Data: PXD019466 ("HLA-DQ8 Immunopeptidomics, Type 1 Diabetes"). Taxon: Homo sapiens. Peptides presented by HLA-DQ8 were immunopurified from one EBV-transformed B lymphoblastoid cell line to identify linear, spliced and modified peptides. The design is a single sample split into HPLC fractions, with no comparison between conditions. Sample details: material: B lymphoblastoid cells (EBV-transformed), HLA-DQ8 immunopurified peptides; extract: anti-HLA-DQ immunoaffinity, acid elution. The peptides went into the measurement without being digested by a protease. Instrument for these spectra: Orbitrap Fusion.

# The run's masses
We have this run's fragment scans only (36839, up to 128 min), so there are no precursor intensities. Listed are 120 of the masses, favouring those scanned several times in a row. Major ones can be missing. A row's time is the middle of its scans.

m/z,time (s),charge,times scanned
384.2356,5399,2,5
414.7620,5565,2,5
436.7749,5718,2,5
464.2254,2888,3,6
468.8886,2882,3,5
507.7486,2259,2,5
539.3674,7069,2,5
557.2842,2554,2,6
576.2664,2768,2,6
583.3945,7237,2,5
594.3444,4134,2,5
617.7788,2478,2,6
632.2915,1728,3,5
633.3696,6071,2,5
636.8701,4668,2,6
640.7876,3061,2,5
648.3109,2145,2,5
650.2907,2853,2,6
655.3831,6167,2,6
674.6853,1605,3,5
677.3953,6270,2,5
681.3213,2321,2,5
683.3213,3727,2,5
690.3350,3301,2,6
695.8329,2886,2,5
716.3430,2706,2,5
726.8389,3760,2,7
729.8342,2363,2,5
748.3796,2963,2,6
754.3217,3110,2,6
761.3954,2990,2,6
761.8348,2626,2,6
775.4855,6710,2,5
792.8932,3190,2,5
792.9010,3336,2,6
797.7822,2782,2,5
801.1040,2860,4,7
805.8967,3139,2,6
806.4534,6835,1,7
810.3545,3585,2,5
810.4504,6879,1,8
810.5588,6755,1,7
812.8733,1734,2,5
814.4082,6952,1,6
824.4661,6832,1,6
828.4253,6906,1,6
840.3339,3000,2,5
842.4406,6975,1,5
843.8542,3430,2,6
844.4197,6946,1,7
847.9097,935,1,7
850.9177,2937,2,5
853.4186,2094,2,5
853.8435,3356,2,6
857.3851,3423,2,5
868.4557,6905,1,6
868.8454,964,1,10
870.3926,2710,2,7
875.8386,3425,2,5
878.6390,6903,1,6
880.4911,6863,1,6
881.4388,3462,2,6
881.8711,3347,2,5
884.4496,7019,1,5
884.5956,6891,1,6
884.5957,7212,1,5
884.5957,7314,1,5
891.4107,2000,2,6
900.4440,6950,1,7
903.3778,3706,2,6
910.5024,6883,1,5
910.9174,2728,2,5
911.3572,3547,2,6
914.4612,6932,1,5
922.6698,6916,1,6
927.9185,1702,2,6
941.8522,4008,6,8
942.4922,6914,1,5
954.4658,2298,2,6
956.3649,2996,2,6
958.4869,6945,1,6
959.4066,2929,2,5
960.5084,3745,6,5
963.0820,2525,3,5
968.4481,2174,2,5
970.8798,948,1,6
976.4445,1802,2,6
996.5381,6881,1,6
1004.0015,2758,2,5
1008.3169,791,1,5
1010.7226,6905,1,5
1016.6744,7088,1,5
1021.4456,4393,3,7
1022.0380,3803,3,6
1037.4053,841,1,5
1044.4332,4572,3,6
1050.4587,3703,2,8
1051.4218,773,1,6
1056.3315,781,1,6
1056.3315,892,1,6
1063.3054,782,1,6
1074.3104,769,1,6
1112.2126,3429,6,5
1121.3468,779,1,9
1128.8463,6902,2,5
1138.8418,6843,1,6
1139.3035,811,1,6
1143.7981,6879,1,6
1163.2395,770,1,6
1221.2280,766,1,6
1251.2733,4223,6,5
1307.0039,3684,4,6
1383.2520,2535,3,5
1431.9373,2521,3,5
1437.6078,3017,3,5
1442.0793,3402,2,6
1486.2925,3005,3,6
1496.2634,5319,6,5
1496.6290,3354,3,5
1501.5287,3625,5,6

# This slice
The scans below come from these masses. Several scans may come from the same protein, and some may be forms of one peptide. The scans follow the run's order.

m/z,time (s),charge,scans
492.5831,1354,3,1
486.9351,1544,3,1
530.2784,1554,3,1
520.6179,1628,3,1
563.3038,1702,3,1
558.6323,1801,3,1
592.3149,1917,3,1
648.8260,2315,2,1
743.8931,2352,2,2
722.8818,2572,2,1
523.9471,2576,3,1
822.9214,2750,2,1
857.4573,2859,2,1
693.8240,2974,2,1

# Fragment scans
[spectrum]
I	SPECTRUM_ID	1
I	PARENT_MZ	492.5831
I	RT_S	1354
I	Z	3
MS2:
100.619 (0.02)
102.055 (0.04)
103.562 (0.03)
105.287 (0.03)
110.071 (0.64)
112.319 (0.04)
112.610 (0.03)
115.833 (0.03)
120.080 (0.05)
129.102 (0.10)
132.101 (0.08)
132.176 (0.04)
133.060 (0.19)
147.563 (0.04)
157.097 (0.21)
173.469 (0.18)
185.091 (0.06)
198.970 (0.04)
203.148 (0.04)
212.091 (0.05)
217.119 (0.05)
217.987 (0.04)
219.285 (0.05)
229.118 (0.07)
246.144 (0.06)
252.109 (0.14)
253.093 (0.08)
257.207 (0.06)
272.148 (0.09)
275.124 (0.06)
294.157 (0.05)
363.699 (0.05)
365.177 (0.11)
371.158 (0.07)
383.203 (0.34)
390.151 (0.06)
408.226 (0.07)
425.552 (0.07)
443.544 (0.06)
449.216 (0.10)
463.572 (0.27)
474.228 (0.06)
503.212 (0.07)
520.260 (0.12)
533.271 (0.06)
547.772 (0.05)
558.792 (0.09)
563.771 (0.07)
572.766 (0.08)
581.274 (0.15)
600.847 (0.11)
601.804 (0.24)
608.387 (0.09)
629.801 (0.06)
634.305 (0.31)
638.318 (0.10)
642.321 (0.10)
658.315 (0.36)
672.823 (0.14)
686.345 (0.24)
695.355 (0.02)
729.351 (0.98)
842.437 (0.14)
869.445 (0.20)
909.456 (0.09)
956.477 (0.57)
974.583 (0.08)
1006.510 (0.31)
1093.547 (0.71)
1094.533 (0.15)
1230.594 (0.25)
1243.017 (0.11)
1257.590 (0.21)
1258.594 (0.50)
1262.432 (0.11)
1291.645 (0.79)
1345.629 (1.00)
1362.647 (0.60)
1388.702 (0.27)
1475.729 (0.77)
Rank 1: SPSRTEALNHHNL
Match probability: 0.99
Source protein: HLA class II histocompatibility antigen, DQ beta 1 chain (HLA-DQB1, P01920) (or a close relative)
Annotated peaks: 132.101 (y1), 246.144 (y2), 383.203 (y3), 520.260 (y4), 634.305 (y5), 1291.645 (y11), 1388.702 (y12), 463.572 (y12 3+), 185.091 (b2), 658.315 (b6), 729.351 (b7), 365.177 (b7 2+), 842.437 (b8), 956.477 (b9), 1230.594 (b11), 672.823 (b12 2+), 229.118 (y2-NH3), 686.345 (y12-NH3 2+), 157.097 (a2), 1475.729 (precursor), 252.109 (int. NH), 275.124 (int. HH), 474.228 (int. SRTE), 503.212 (int. NHHN), 642.321 (int. PSRTEA), 102.055 (immonium E), 110.071 (immonium H)

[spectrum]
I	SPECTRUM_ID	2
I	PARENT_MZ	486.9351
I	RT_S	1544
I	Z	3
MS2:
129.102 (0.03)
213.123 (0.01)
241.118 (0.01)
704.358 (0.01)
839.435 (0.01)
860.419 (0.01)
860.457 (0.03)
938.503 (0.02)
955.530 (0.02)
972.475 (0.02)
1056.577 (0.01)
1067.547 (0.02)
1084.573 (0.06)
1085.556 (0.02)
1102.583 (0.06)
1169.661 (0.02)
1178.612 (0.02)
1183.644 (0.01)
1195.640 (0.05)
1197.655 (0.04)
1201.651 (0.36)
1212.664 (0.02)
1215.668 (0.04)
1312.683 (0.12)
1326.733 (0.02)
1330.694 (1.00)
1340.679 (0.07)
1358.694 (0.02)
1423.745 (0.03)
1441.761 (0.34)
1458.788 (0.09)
Rank 1: KEVLERTRAELD
Match probability: 0.99
Source protein: HLA class II histocompatibility antigen, DQ beta 1 chain (HLA-DQB1, P01920)
Annotated peaks: 704.358 (y6), 860.457 (y7), 1102.583 (y9), 1201.651 (y10), 1330.694 (y11), 1212.664 (b10), 972.475 (y8-NH3), 1084.573 (y9-H2O), 1085.556 (y9-NH3), 1183.644 (y10-H2O), 1312.683 (y11-H2O), 241.118 (b2-NH3), 1195.640 (b10-NH3), 1458.788 (precursor)

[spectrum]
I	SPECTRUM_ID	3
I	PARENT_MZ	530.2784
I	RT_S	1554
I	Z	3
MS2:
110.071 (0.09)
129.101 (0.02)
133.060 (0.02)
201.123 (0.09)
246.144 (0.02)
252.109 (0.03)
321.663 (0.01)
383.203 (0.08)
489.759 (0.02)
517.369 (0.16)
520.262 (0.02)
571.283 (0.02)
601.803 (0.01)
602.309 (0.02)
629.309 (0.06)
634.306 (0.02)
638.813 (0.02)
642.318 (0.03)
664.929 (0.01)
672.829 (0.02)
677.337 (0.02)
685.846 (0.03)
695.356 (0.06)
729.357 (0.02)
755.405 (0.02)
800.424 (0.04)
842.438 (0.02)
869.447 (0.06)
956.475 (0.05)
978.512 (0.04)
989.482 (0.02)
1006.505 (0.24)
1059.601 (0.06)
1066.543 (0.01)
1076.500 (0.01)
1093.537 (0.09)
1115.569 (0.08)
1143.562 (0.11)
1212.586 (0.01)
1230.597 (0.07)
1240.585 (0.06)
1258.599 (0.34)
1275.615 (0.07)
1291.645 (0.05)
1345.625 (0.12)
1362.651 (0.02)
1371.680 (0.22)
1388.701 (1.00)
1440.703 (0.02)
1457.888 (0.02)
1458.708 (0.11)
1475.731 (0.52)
Compared with scan 1, this peptide measures about 113.09 Da heavier. The peaks in common include scan 1's y2, y3, y4, y5, y11 and y12. Shifted by that mass: that scan's b7 to 842.438 (b8 here).
Rank 1: ISPSRTEALNHHNL
Match probability: 0.99
Source protein: HLA class II histocompatibility antigen, DQ beta 1 chain (HLA-DQB1, P01920) (or a close relative)
Annotated peaks: 246.144 (y2), 383.203 (y3), 520.262 (y4), 634.306 (y5), 1291.645 (y11), 1388.701 (y12), 1475.731 (y13), 201.123 (b2), 842.438 (b8), 1371.680 (y12-NH3), 685.846 (y12-H2O 2+), 1458.708 (y13-NH3), 1440.703 (b13-NH3), 252.109 (int. NH), 571.283 (int. PSRTE), 642.318 (int. PSRTEA), 110.071 (immonium H)

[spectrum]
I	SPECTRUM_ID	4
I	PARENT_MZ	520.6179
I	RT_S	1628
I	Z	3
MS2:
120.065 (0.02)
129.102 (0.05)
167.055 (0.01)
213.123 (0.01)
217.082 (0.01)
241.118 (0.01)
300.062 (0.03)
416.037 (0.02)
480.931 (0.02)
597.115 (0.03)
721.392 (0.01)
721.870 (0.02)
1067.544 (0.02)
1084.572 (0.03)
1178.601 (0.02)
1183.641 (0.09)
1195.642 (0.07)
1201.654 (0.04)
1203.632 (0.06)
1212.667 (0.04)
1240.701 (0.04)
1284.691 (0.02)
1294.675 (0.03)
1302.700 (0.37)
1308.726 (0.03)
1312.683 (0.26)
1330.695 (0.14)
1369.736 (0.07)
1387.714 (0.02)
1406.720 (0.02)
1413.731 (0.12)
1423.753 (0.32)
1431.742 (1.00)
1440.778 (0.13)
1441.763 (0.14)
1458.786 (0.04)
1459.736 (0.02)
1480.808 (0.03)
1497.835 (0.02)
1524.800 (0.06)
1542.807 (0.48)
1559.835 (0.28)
Against scan 2, this peptide measures about 101.05 Da heavier. Recurring here: scan 2's b10. Moved by the same mass: scan 2's y9 to 1203.632 (y10 here), y10 to 1302.700 (y11 here), y11 to 1431.742 (y12 here).
Rank 1: KEVLERTRAELDT
Match probability: 0.90
Source protein: HLA class II histocompatibility antigen, DQ beta 1 chain (HLA-DQB1, P01920)
Annotated peaks: 120.065 (y1), 1203.632 (y10), 1302.700 (y11), 1431.742 (y12), 1212.667 (b10), 1440.778 (b12), 217.082 (y2-H2O), 1284.691 (y11-H2O), 1413.731 (y12-H2O), 241.118 (b2-NH3), 1195.642 (b10-NH3), 1308.726 (b11-NH3), 1423.753 (b12-NH3), 1559.835 (precursor)

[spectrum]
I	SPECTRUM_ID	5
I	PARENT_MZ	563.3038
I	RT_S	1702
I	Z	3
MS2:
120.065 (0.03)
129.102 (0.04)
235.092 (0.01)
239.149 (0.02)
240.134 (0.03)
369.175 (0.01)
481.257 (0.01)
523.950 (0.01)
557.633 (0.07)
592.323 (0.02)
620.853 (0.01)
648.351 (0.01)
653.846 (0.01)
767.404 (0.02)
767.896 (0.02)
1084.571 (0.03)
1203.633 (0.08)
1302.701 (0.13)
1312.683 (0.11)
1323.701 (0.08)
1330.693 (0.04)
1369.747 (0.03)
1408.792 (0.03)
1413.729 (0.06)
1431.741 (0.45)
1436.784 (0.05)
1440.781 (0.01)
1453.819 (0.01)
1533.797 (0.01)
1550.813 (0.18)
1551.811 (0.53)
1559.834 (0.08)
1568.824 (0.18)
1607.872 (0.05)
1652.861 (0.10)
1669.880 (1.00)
Against scan 4, the neutral mass is about 128.06 Da heavier. The peaks in common include scan 4's y1, y10, y11 and y12. Shifted by that mass: that scan's b12 to 1568.824 (b13 here).
Rank 1: QKEVLERTRAELDT
Match probability: 0.99
Source protein: HLA class II histocompatibility antigen, DQ beta 1 chain (HLA-DQB1, P01920)
Annotated peaks: 120.065 (y1), 235.092 (y2), 481.257 (y8 2+), 1203.633 (y10), 1302.701 (y11), 1431.741 (y12), 1559.834 (y13), 1453.819 (b12), 1568.824 (b13), 1413.729 (y12-H2O), 239.149 (b2-H2O), 240.134 (b2-NH3), 369.175 (b3-NH3), 1323.701 (b11-NH3), 1436.784 (b12-NH3), 1551.811 (b13-NH3), 557.633 (precursor-NH3 3+)

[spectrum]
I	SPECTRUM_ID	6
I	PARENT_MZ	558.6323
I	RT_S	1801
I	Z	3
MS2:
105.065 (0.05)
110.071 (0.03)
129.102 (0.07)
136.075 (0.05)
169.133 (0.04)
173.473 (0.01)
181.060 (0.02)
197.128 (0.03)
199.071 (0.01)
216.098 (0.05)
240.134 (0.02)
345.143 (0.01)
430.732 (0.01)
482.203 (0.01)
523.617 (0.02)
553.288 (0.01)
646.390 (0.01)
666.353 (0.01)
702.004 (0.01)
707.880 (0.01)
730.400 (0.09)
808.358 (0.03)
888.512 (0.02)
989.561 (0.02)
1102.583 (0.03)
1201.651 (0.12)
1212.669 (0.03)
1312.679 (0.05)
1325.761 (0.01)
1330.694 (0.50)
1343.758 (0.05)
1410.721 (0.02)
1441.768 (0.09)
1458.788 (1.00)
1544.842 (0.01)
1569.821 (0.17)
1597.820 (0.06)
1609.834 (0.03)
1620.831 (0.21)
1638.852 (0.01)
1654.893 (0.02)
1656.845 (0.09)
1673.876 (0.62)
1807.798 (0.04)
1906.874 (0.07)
Relative to scan 2, the neutral mass is about 215.09 Da heavier. Recurring here: that scan's y9, y10 and y11.
Rank 1: SQKEVLERTRAELD
Match probability: 0.90
Source protein: HLA class II histocompatibility antigen, DQ beta 1 chain (HLA-DQB1, P01920)
Annotated peaks: 430.732 (y7 2+), 1102.583 (y9), 1201.651 (y10), 1330.694 (y11), 1458.788 (y12), 216.098 (b2), 1312.679 (y11-H2O), 1441.768 (y12-NH3), 1569.821 (y13-NH3), 199.071 (b2-NH3), 1410.721 (b12-NH3), 1673.876 (precursor)

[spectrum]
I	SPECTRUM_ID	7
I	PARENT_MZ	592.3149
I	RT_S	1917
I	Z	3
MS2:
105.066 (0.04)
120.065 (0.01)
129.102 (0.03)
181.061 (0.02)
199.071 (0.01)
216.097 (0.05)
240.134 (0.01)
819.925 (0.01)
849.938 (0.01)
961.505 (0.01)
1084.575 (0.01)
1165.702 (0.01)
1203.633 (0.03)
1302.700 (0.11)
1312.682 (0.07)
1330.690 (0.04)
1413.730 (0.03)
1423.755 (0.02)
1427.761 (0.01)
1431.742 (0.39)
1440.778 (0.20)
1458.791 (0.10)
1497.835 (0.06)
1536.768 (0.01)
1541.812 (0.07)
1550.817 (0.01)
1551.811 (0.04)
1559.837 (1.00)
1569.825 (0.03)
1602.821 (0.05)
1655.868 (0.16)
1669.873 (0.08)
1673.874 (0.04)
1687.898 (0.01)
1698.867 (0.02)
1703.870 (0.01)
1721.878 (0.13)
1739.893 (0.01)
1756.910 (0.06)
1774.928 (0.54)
Compared with scan 5, this peptide measures about 87.03 Da heavier. Shared peaks include that scan's y1, y10, y11, y12 and y13. Moved by the same mass: scan 5's b13 to 1655.868 (b14 here).
Rank 1: SQKEVLERTRAELDT
Match probability: 0.99
Source protein: HLA class II histocompatibility antigen, DQ beta 1 chain (HLA-DQB1, P01920)
Annotated peaks: 120.065 (y1), 961.505 (y8), 1203.633 (y10), 1302.700 (y11), 1431.742 (y12), 1559.837 (y13), 1687.898 (y14), 216.097 (b2), 1427.761 (b12), 1655.868 (b14), 1413.730 (y12-H2O), 1669.873 (y14-H2O), 199.071 (b2-NH3), 819.925 (b14-NH3 2+), 1774.928 (precursor)

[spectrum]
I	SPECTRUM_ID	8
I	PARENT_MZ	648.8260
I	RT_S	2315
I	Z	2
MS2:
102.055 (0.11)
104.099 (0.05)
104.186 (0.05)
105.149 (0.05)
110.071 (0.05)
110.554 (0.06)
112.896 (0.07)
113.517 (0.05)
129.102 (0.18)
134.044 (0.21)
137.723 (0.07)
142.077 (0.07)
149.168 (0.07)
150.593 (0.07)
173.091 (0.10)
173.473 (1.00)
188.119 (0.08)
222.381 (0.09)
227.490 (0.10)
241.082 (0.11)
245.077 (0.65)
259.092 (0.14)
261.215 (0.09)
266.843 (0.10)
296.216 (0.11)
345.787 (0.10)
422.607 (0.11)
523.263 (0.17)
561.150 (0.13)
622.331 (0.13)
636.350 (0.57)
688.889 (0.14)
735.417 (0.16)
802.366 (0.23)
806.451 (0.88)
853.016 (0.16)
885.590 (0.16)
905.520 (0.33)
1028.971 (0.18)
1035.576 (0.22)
Rank 1: ISGQHLVAVEED
Match probability: 0.99
Source protein: Nucleophosmin (NPM1, P06748)
Annotated peaks: 134.044 (y1), 523.263 (b5), 636.350 (b6), 735.417 (b7), 806.451 (b8), 905.520 (b9), 245.077 (y2-H2O), 241.082 (int. EE-H2O), 259.092 (int. EE), 102.055 (immonium E), 110.071 (immonium H)

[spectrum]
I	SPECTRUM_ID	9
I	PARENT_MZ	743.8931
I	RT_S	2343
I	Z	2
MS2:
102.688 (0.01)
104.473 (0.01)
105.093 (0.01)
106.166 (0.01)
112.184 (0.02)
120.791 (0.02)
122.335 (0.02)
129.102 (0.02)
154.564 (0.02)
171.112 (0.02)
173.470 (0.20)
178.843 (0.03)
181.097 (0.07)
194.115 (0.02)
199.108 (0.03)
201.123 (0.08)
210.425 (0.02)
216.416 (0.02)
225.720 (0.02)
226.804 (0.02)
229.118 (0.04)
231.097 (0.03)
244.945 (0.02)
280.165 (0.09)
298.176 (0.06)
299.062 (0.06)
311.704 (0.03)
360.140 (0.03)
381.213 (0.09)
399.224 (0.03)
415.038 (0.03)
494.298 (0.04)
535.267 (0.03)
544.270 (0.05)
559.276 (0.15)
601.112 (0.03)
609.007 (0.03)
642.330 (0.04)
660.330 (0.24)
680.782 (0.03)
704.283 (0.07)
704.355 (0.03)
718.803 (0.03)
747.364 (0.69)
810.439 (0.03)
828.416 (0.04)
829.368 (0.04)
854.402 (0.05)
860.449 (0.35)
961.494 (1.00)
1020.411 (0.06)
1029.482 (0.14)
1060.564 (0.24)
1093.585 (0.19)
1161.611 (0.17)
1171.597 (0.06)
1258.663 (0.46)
Rank 1: VEPTVTISPSRTEA
Match probability: 0.99
Source protein: HLA class II histocompatibility antigen, DQ beta 1 chain (HLA-DQB1, P01920) (or a close relative)
Annotated peaks: 660.330 (y6), 747.364 (y7), 860.449 (y8), 961.494 (y9), 1060.564 (y10), 1161.611 (y11), 1258.663 (y12), 229.118 (b2), 201.123 (a2), 298.176 (a3), 171.112 (int. PT-CO), 181.097 (int. PT-H2O), 199.108 (int. PT), 231.097 (int. TE), 399.224 (int. PTVT)

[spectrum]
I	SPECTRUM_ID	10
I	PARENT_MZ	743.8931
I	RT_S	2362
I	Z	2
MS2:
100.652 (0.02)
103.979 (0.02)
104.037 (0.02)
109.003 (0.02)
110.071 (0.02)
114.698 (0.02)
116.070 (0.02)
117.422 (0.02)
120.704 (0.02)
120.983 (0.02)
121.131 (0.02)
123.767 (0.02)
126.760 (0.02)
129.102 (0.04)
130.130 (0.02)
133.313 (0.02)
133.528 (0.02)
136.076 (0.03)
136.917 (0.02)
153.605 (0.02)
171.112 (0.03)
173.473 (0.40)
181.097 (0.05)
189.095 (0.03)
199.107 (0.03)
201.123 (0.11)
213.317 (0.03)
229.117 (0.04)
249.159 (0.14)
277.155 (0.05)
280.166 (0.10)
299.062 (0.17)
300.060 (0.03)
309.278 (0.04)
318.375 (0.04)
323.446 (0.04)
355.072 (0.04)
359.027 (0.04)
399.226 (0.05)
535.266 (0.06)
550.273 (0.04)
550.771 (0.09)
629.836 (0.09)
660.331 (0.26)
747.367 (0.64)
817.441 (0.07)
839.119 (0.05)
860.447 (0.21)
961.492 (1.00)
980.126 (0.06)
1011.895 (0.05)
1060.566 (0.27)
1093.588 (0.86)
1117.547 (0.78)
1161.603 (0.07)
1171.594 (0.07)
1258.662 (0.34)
The same precursor as scan 9 and at about the same time. The peaks in common include scan 9's b2, y6, y7, y8, y9, y10, y11 and y12.
Rank 1: VEPTVTISPSRTEA
Match probability: 0.99
Source protein: HLA class II histocompatibility antigen, DQ beta 1 chain (HLA-DQB1, P01920) (or a close relative)
Annotated peaks: 660.331 (y6), 747.367 (y7), 860.447 (y8), 961.492 (y9), 1060.566 (y10), 1161.603 (y11), 1258.662 (y12), 629.836 (y12 2+), 229.117 (b2), 201.123 (a2), 171.112 (int. PT-CO), 181.097 (int. PT-H2O), 199.107 (int. PT), 399.226 (int. PTVT)

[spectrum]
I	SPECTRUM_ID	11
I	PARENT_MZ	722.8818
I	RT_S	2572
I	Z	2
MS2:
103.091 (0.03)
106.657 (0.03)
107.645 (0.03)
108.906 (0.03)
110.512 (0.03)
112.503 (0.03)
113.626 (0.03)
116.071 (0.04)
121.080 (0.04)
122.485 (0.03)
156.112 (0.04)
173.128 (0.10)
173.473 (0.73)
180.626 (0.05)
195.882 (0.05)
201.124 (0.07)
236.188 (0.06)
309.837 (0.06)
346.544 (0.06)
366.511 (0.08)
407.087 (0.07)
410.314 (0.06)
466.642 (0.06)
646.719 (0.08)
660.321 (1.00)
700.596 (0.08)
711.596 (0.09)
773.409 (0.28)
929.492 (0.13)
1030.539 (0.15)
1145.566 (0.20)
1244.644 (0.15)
Rank 1: VTVDTGVIPASEEK
Match probability: 0.90
Source protein: Eukaryotic translation initiation factor 5B (EIF5B, O60841)
Annotated peaks: 660.321 (y6), 773.409 (y7), 929.492 (y9), 1030.539 (y10), 1145.566 (y11), 1244.644 (y12), 201.124 (b2), 173.128 (a2)

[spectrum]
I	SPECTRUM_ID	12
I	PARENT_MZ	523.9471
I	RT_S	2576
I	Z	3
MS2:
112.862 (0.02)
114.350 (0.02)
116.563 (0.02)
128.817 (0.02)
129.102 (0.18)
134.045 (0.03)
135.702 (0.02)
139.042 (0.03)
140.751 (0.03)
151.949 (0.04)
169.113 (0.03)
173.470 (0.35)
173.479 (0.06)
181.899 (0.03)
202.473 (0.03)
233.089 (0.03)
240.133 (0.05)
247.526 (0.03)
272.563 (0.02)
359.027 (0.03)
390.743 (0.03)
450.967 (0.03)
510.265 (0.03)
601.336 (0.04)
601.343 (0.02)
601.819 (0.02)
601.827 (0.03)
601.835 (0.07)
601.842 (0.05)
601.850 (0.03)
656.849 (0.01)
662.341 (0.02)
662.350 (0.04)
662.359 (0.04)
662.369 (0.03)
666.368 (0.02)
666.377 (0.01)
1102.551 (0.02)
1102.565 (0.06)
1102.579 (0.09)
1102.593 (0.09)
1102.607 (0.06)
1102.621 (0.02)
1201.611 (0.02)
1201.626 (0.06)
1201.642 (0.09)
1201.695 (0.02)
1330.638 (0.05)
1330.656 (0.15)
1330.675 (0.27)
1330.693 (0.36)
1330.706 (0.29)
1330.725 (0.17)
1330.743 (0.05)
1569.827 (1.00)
Relative to scan 6, this peptide measures about 104.06 Da lighter. The peaks in common include scan 6's y9, y10 and y11.
Rank 1: (pyro)-QKEVLERTRAELD
Match probability: 0.70
Source protein: HLA class II histocompatibility antigen, DQ beta 1 chain (HLA-DQB1, P01920), if the peptide is right
Annotated peaks: 134.045 (y1), 1102.579 (y9), 1201.642 (y10), 601.336 (y10 2+), 1330.693 (y11), 240.133 (b2), 662.350 (b11 2+), 656.849 (y11-H2O 2+), 1569.827 (precursor)

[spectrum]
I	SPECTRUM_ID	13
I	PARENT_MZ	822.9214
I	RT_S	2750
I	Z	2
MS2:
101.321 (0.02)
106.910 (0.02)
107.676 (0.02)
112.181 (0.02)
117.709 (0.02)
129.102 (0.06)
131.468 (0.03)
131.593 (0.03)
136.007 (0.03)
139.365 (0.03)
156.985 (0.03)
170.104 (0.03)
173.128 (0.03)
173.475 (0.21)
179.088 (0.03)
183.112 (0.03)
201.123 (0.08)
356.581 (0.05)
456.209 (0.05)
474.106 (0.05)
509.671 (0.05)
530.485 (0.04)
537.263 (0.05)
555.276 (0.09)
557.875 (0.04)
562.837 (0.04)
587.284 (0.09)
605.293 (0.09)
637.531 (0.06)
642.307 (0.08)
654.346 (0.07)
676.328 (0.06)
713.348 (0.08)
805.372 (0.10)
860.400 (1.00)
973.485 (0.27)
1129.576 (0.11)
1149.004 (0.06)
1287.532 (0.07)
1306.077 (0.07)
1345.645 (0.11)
Compared with scan 11, the neutral mass is about 200.08 Da heavier. Shared peaks include scan 11's b2. Shifted by that mass: scan 11's y6 to 860.400 (y8 here), y7 to 973.485 (y9 here), y9 to 1129.576 (y11 here), y11 to 1345.645 (y13 here).
Rank 1: VTVDTGVIPASEEKAE
Match probability: 0.90
Source protein: Eukaryotic translation initiation factor 5B (EIF5B, O60841)
Annotated peaks: 860.400 (y8), 973.485 (y9), 1129.576 (y11), 1345.645 (y13), 201.123 (b2), 183.112 (b2-H2O), 555.276 (b6-H2O), 654.346 (b7-H2O), 173.128 (a2), 642.307 (int. PASEEK)

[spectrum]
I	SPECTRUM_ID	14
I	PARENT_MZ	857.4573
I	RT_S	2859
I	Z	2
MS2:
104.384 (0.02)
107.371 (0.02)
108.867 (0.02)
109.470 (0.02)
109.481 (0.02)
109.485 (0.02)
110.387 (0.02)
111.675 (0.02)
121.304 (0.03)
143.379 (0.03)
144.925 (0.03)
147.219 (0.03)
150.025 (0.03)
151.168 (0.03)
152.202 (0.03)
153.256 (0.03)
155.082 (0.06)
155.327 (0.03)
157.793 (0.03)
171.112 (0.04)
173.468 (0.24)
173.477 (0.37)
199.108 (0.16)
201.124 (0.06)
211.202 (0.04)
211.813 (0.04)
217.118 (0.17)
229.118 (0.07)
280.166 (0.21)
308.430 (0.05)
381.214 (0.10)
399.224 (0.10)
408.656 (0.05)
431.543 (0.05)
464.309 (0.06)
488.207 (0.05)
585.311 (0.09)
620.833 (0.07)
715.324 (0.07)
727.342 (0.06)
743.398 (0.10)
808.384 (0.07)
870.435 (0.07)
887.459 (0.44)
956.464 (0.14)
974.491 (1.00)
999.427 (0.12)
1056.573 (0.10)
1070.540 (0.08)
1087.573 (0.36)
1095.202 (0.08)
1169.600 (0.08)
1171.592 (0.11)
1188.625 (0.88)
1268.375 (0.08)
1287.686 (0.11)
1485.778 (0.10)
Against scan 9, this peptide measures about 227.13 Da heavier. The peaks in common include that scan's b2. Shifted by that mass: scan 9's y6 to 887.459 (y8 here), y7 to 974.491 (y9 here), y8 to 1087.573 (y10 here), y9 to 1188.625 (y11 here), y10 to 1287.686 (y12 here).
Rank 1: VEPTVTISPSRTEALN
Match probability: 0.90
Source protein: HLA class II histocompatibility antigen, DQ beta 1 chain (HLA-DQB1, P01920) (or a close relative)
Annotated peaks: 887.459 (y8), 974.491 (y9), 1087.573 (y10), 1188.625 (y11), 1287.686 (y12), 1485.778 (y14), 743.398 (y14 2+), 229.118 (b2), 870.435 (y8-NH3), 1070.540 (y10-NH3), 1171.592 (y11-NH3), 201.124 (a2), 171.112 (int. PT-CO), 199.108 (int. PT), 399.224 (int. PTVT)

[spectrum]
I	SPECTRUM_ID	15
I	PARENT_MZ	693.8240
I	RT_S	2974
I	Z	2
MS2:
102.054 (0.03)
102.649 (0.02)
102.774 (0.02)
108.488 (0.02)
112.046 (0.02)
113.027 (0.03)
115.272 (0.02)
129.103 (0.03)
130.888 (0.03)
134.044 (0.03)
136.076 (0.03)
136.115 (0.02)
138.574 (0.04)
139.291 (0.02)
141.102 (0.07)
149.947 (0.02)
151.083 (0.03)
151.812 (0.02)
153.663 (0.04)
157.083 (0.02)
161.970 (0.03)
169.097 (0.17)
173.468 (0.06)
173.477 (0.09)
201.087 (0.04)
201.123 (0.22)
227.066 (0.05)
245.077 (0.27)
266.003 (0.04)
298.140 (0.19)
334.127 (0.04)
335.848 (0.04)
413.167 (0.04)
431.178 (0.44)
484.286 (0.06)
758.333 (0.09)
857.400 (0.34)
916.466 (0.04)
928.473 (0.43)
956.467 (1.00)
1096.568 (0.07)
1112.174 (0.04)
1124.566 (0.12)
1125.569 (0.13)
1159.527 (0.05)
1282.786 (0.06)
Rank 1: DLEDERVVPAED
Match probability: 0.95
Source protein: Ras-related protein Rab-3D (RAB3D, O95716)
Annotated peaks: 134.044 (y1), 334.127 (y3), 431.178 (y4), 758.333 (b6), 857.400 (b7), 956.467 (b8), 1124.566 (b10), 245.077 (y2-H2O), 413.167 (y4-H2O), 201.123 (a2), 928.473 (a8), 1096.568 (a10), 141.102 (int. PA-CO), 169.097 (int. PA), 201.087 (int. AE), 298.140 (int. PAE), 484.286 (int. ERVV), 102.054 (immonium E), 1125.569 (b10 isotope)

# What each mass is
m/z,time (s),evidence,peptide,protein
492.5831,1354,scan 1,SPSRTEALNHHNL,HLA-DQB1 (or a close relative)
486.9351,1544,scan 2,KEVLERTRAELD,HLA-DQB1
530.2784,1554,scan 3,ISPSRTEALNHHNL,HLA-DQB1 (or a close relative)
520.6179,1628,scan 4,KEVLERTRAELDT,HLA-DQB1
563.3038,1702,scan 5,QKEVLERTRAELDT,HLA-DQB1
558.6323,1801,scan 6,SQKEVLERTRAELD,HLA-DQB1
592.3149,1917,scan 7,SQKEVLERTRAELDT,HLA-DQB1
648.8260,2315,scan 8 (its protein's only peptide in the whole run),ISGQHLVAVEED,NPM1 (rests on one peptide)
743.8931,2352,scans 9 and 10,VEPTVTISPSRTEA,HLA-DQB1 (or a close relative)
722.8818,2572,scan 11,VTVDTGVIPASEEK,EIF5B
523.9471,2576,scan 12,(pyro)-QKEVLERTRAELD (uncertain),"HLA-DQB1, if the peptide is right"
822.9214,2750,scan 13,VTVDTGVIPASEEKAE,EIF5B
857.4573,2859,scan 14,VEPTVTISPSRTEALN,HLA-DQB1 (or a close relative)
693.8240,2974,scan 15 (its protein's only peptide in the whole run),DLEDERVVPAED,RAB3D (rests on one peptide)

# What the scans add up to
- Scans 1, 2, 3, 4, 5, 6, 7, 9, 10 and 14: 9 peptides of HLA class II histocompatibility antigen, DQ beta 1 chain (HLA-DQB1, P01920). These scans cover residues 95-109 and 127-146 of its 261 residues. 4 of the peptides could also come from a close relative. Scan 12 may belong here too.
- Scans 11 and 13: 2 peptides of Eukaryotic translation initiation factor 5B (EIF5B, O60841). These scans cover residues 285-300 of its 1220 residues.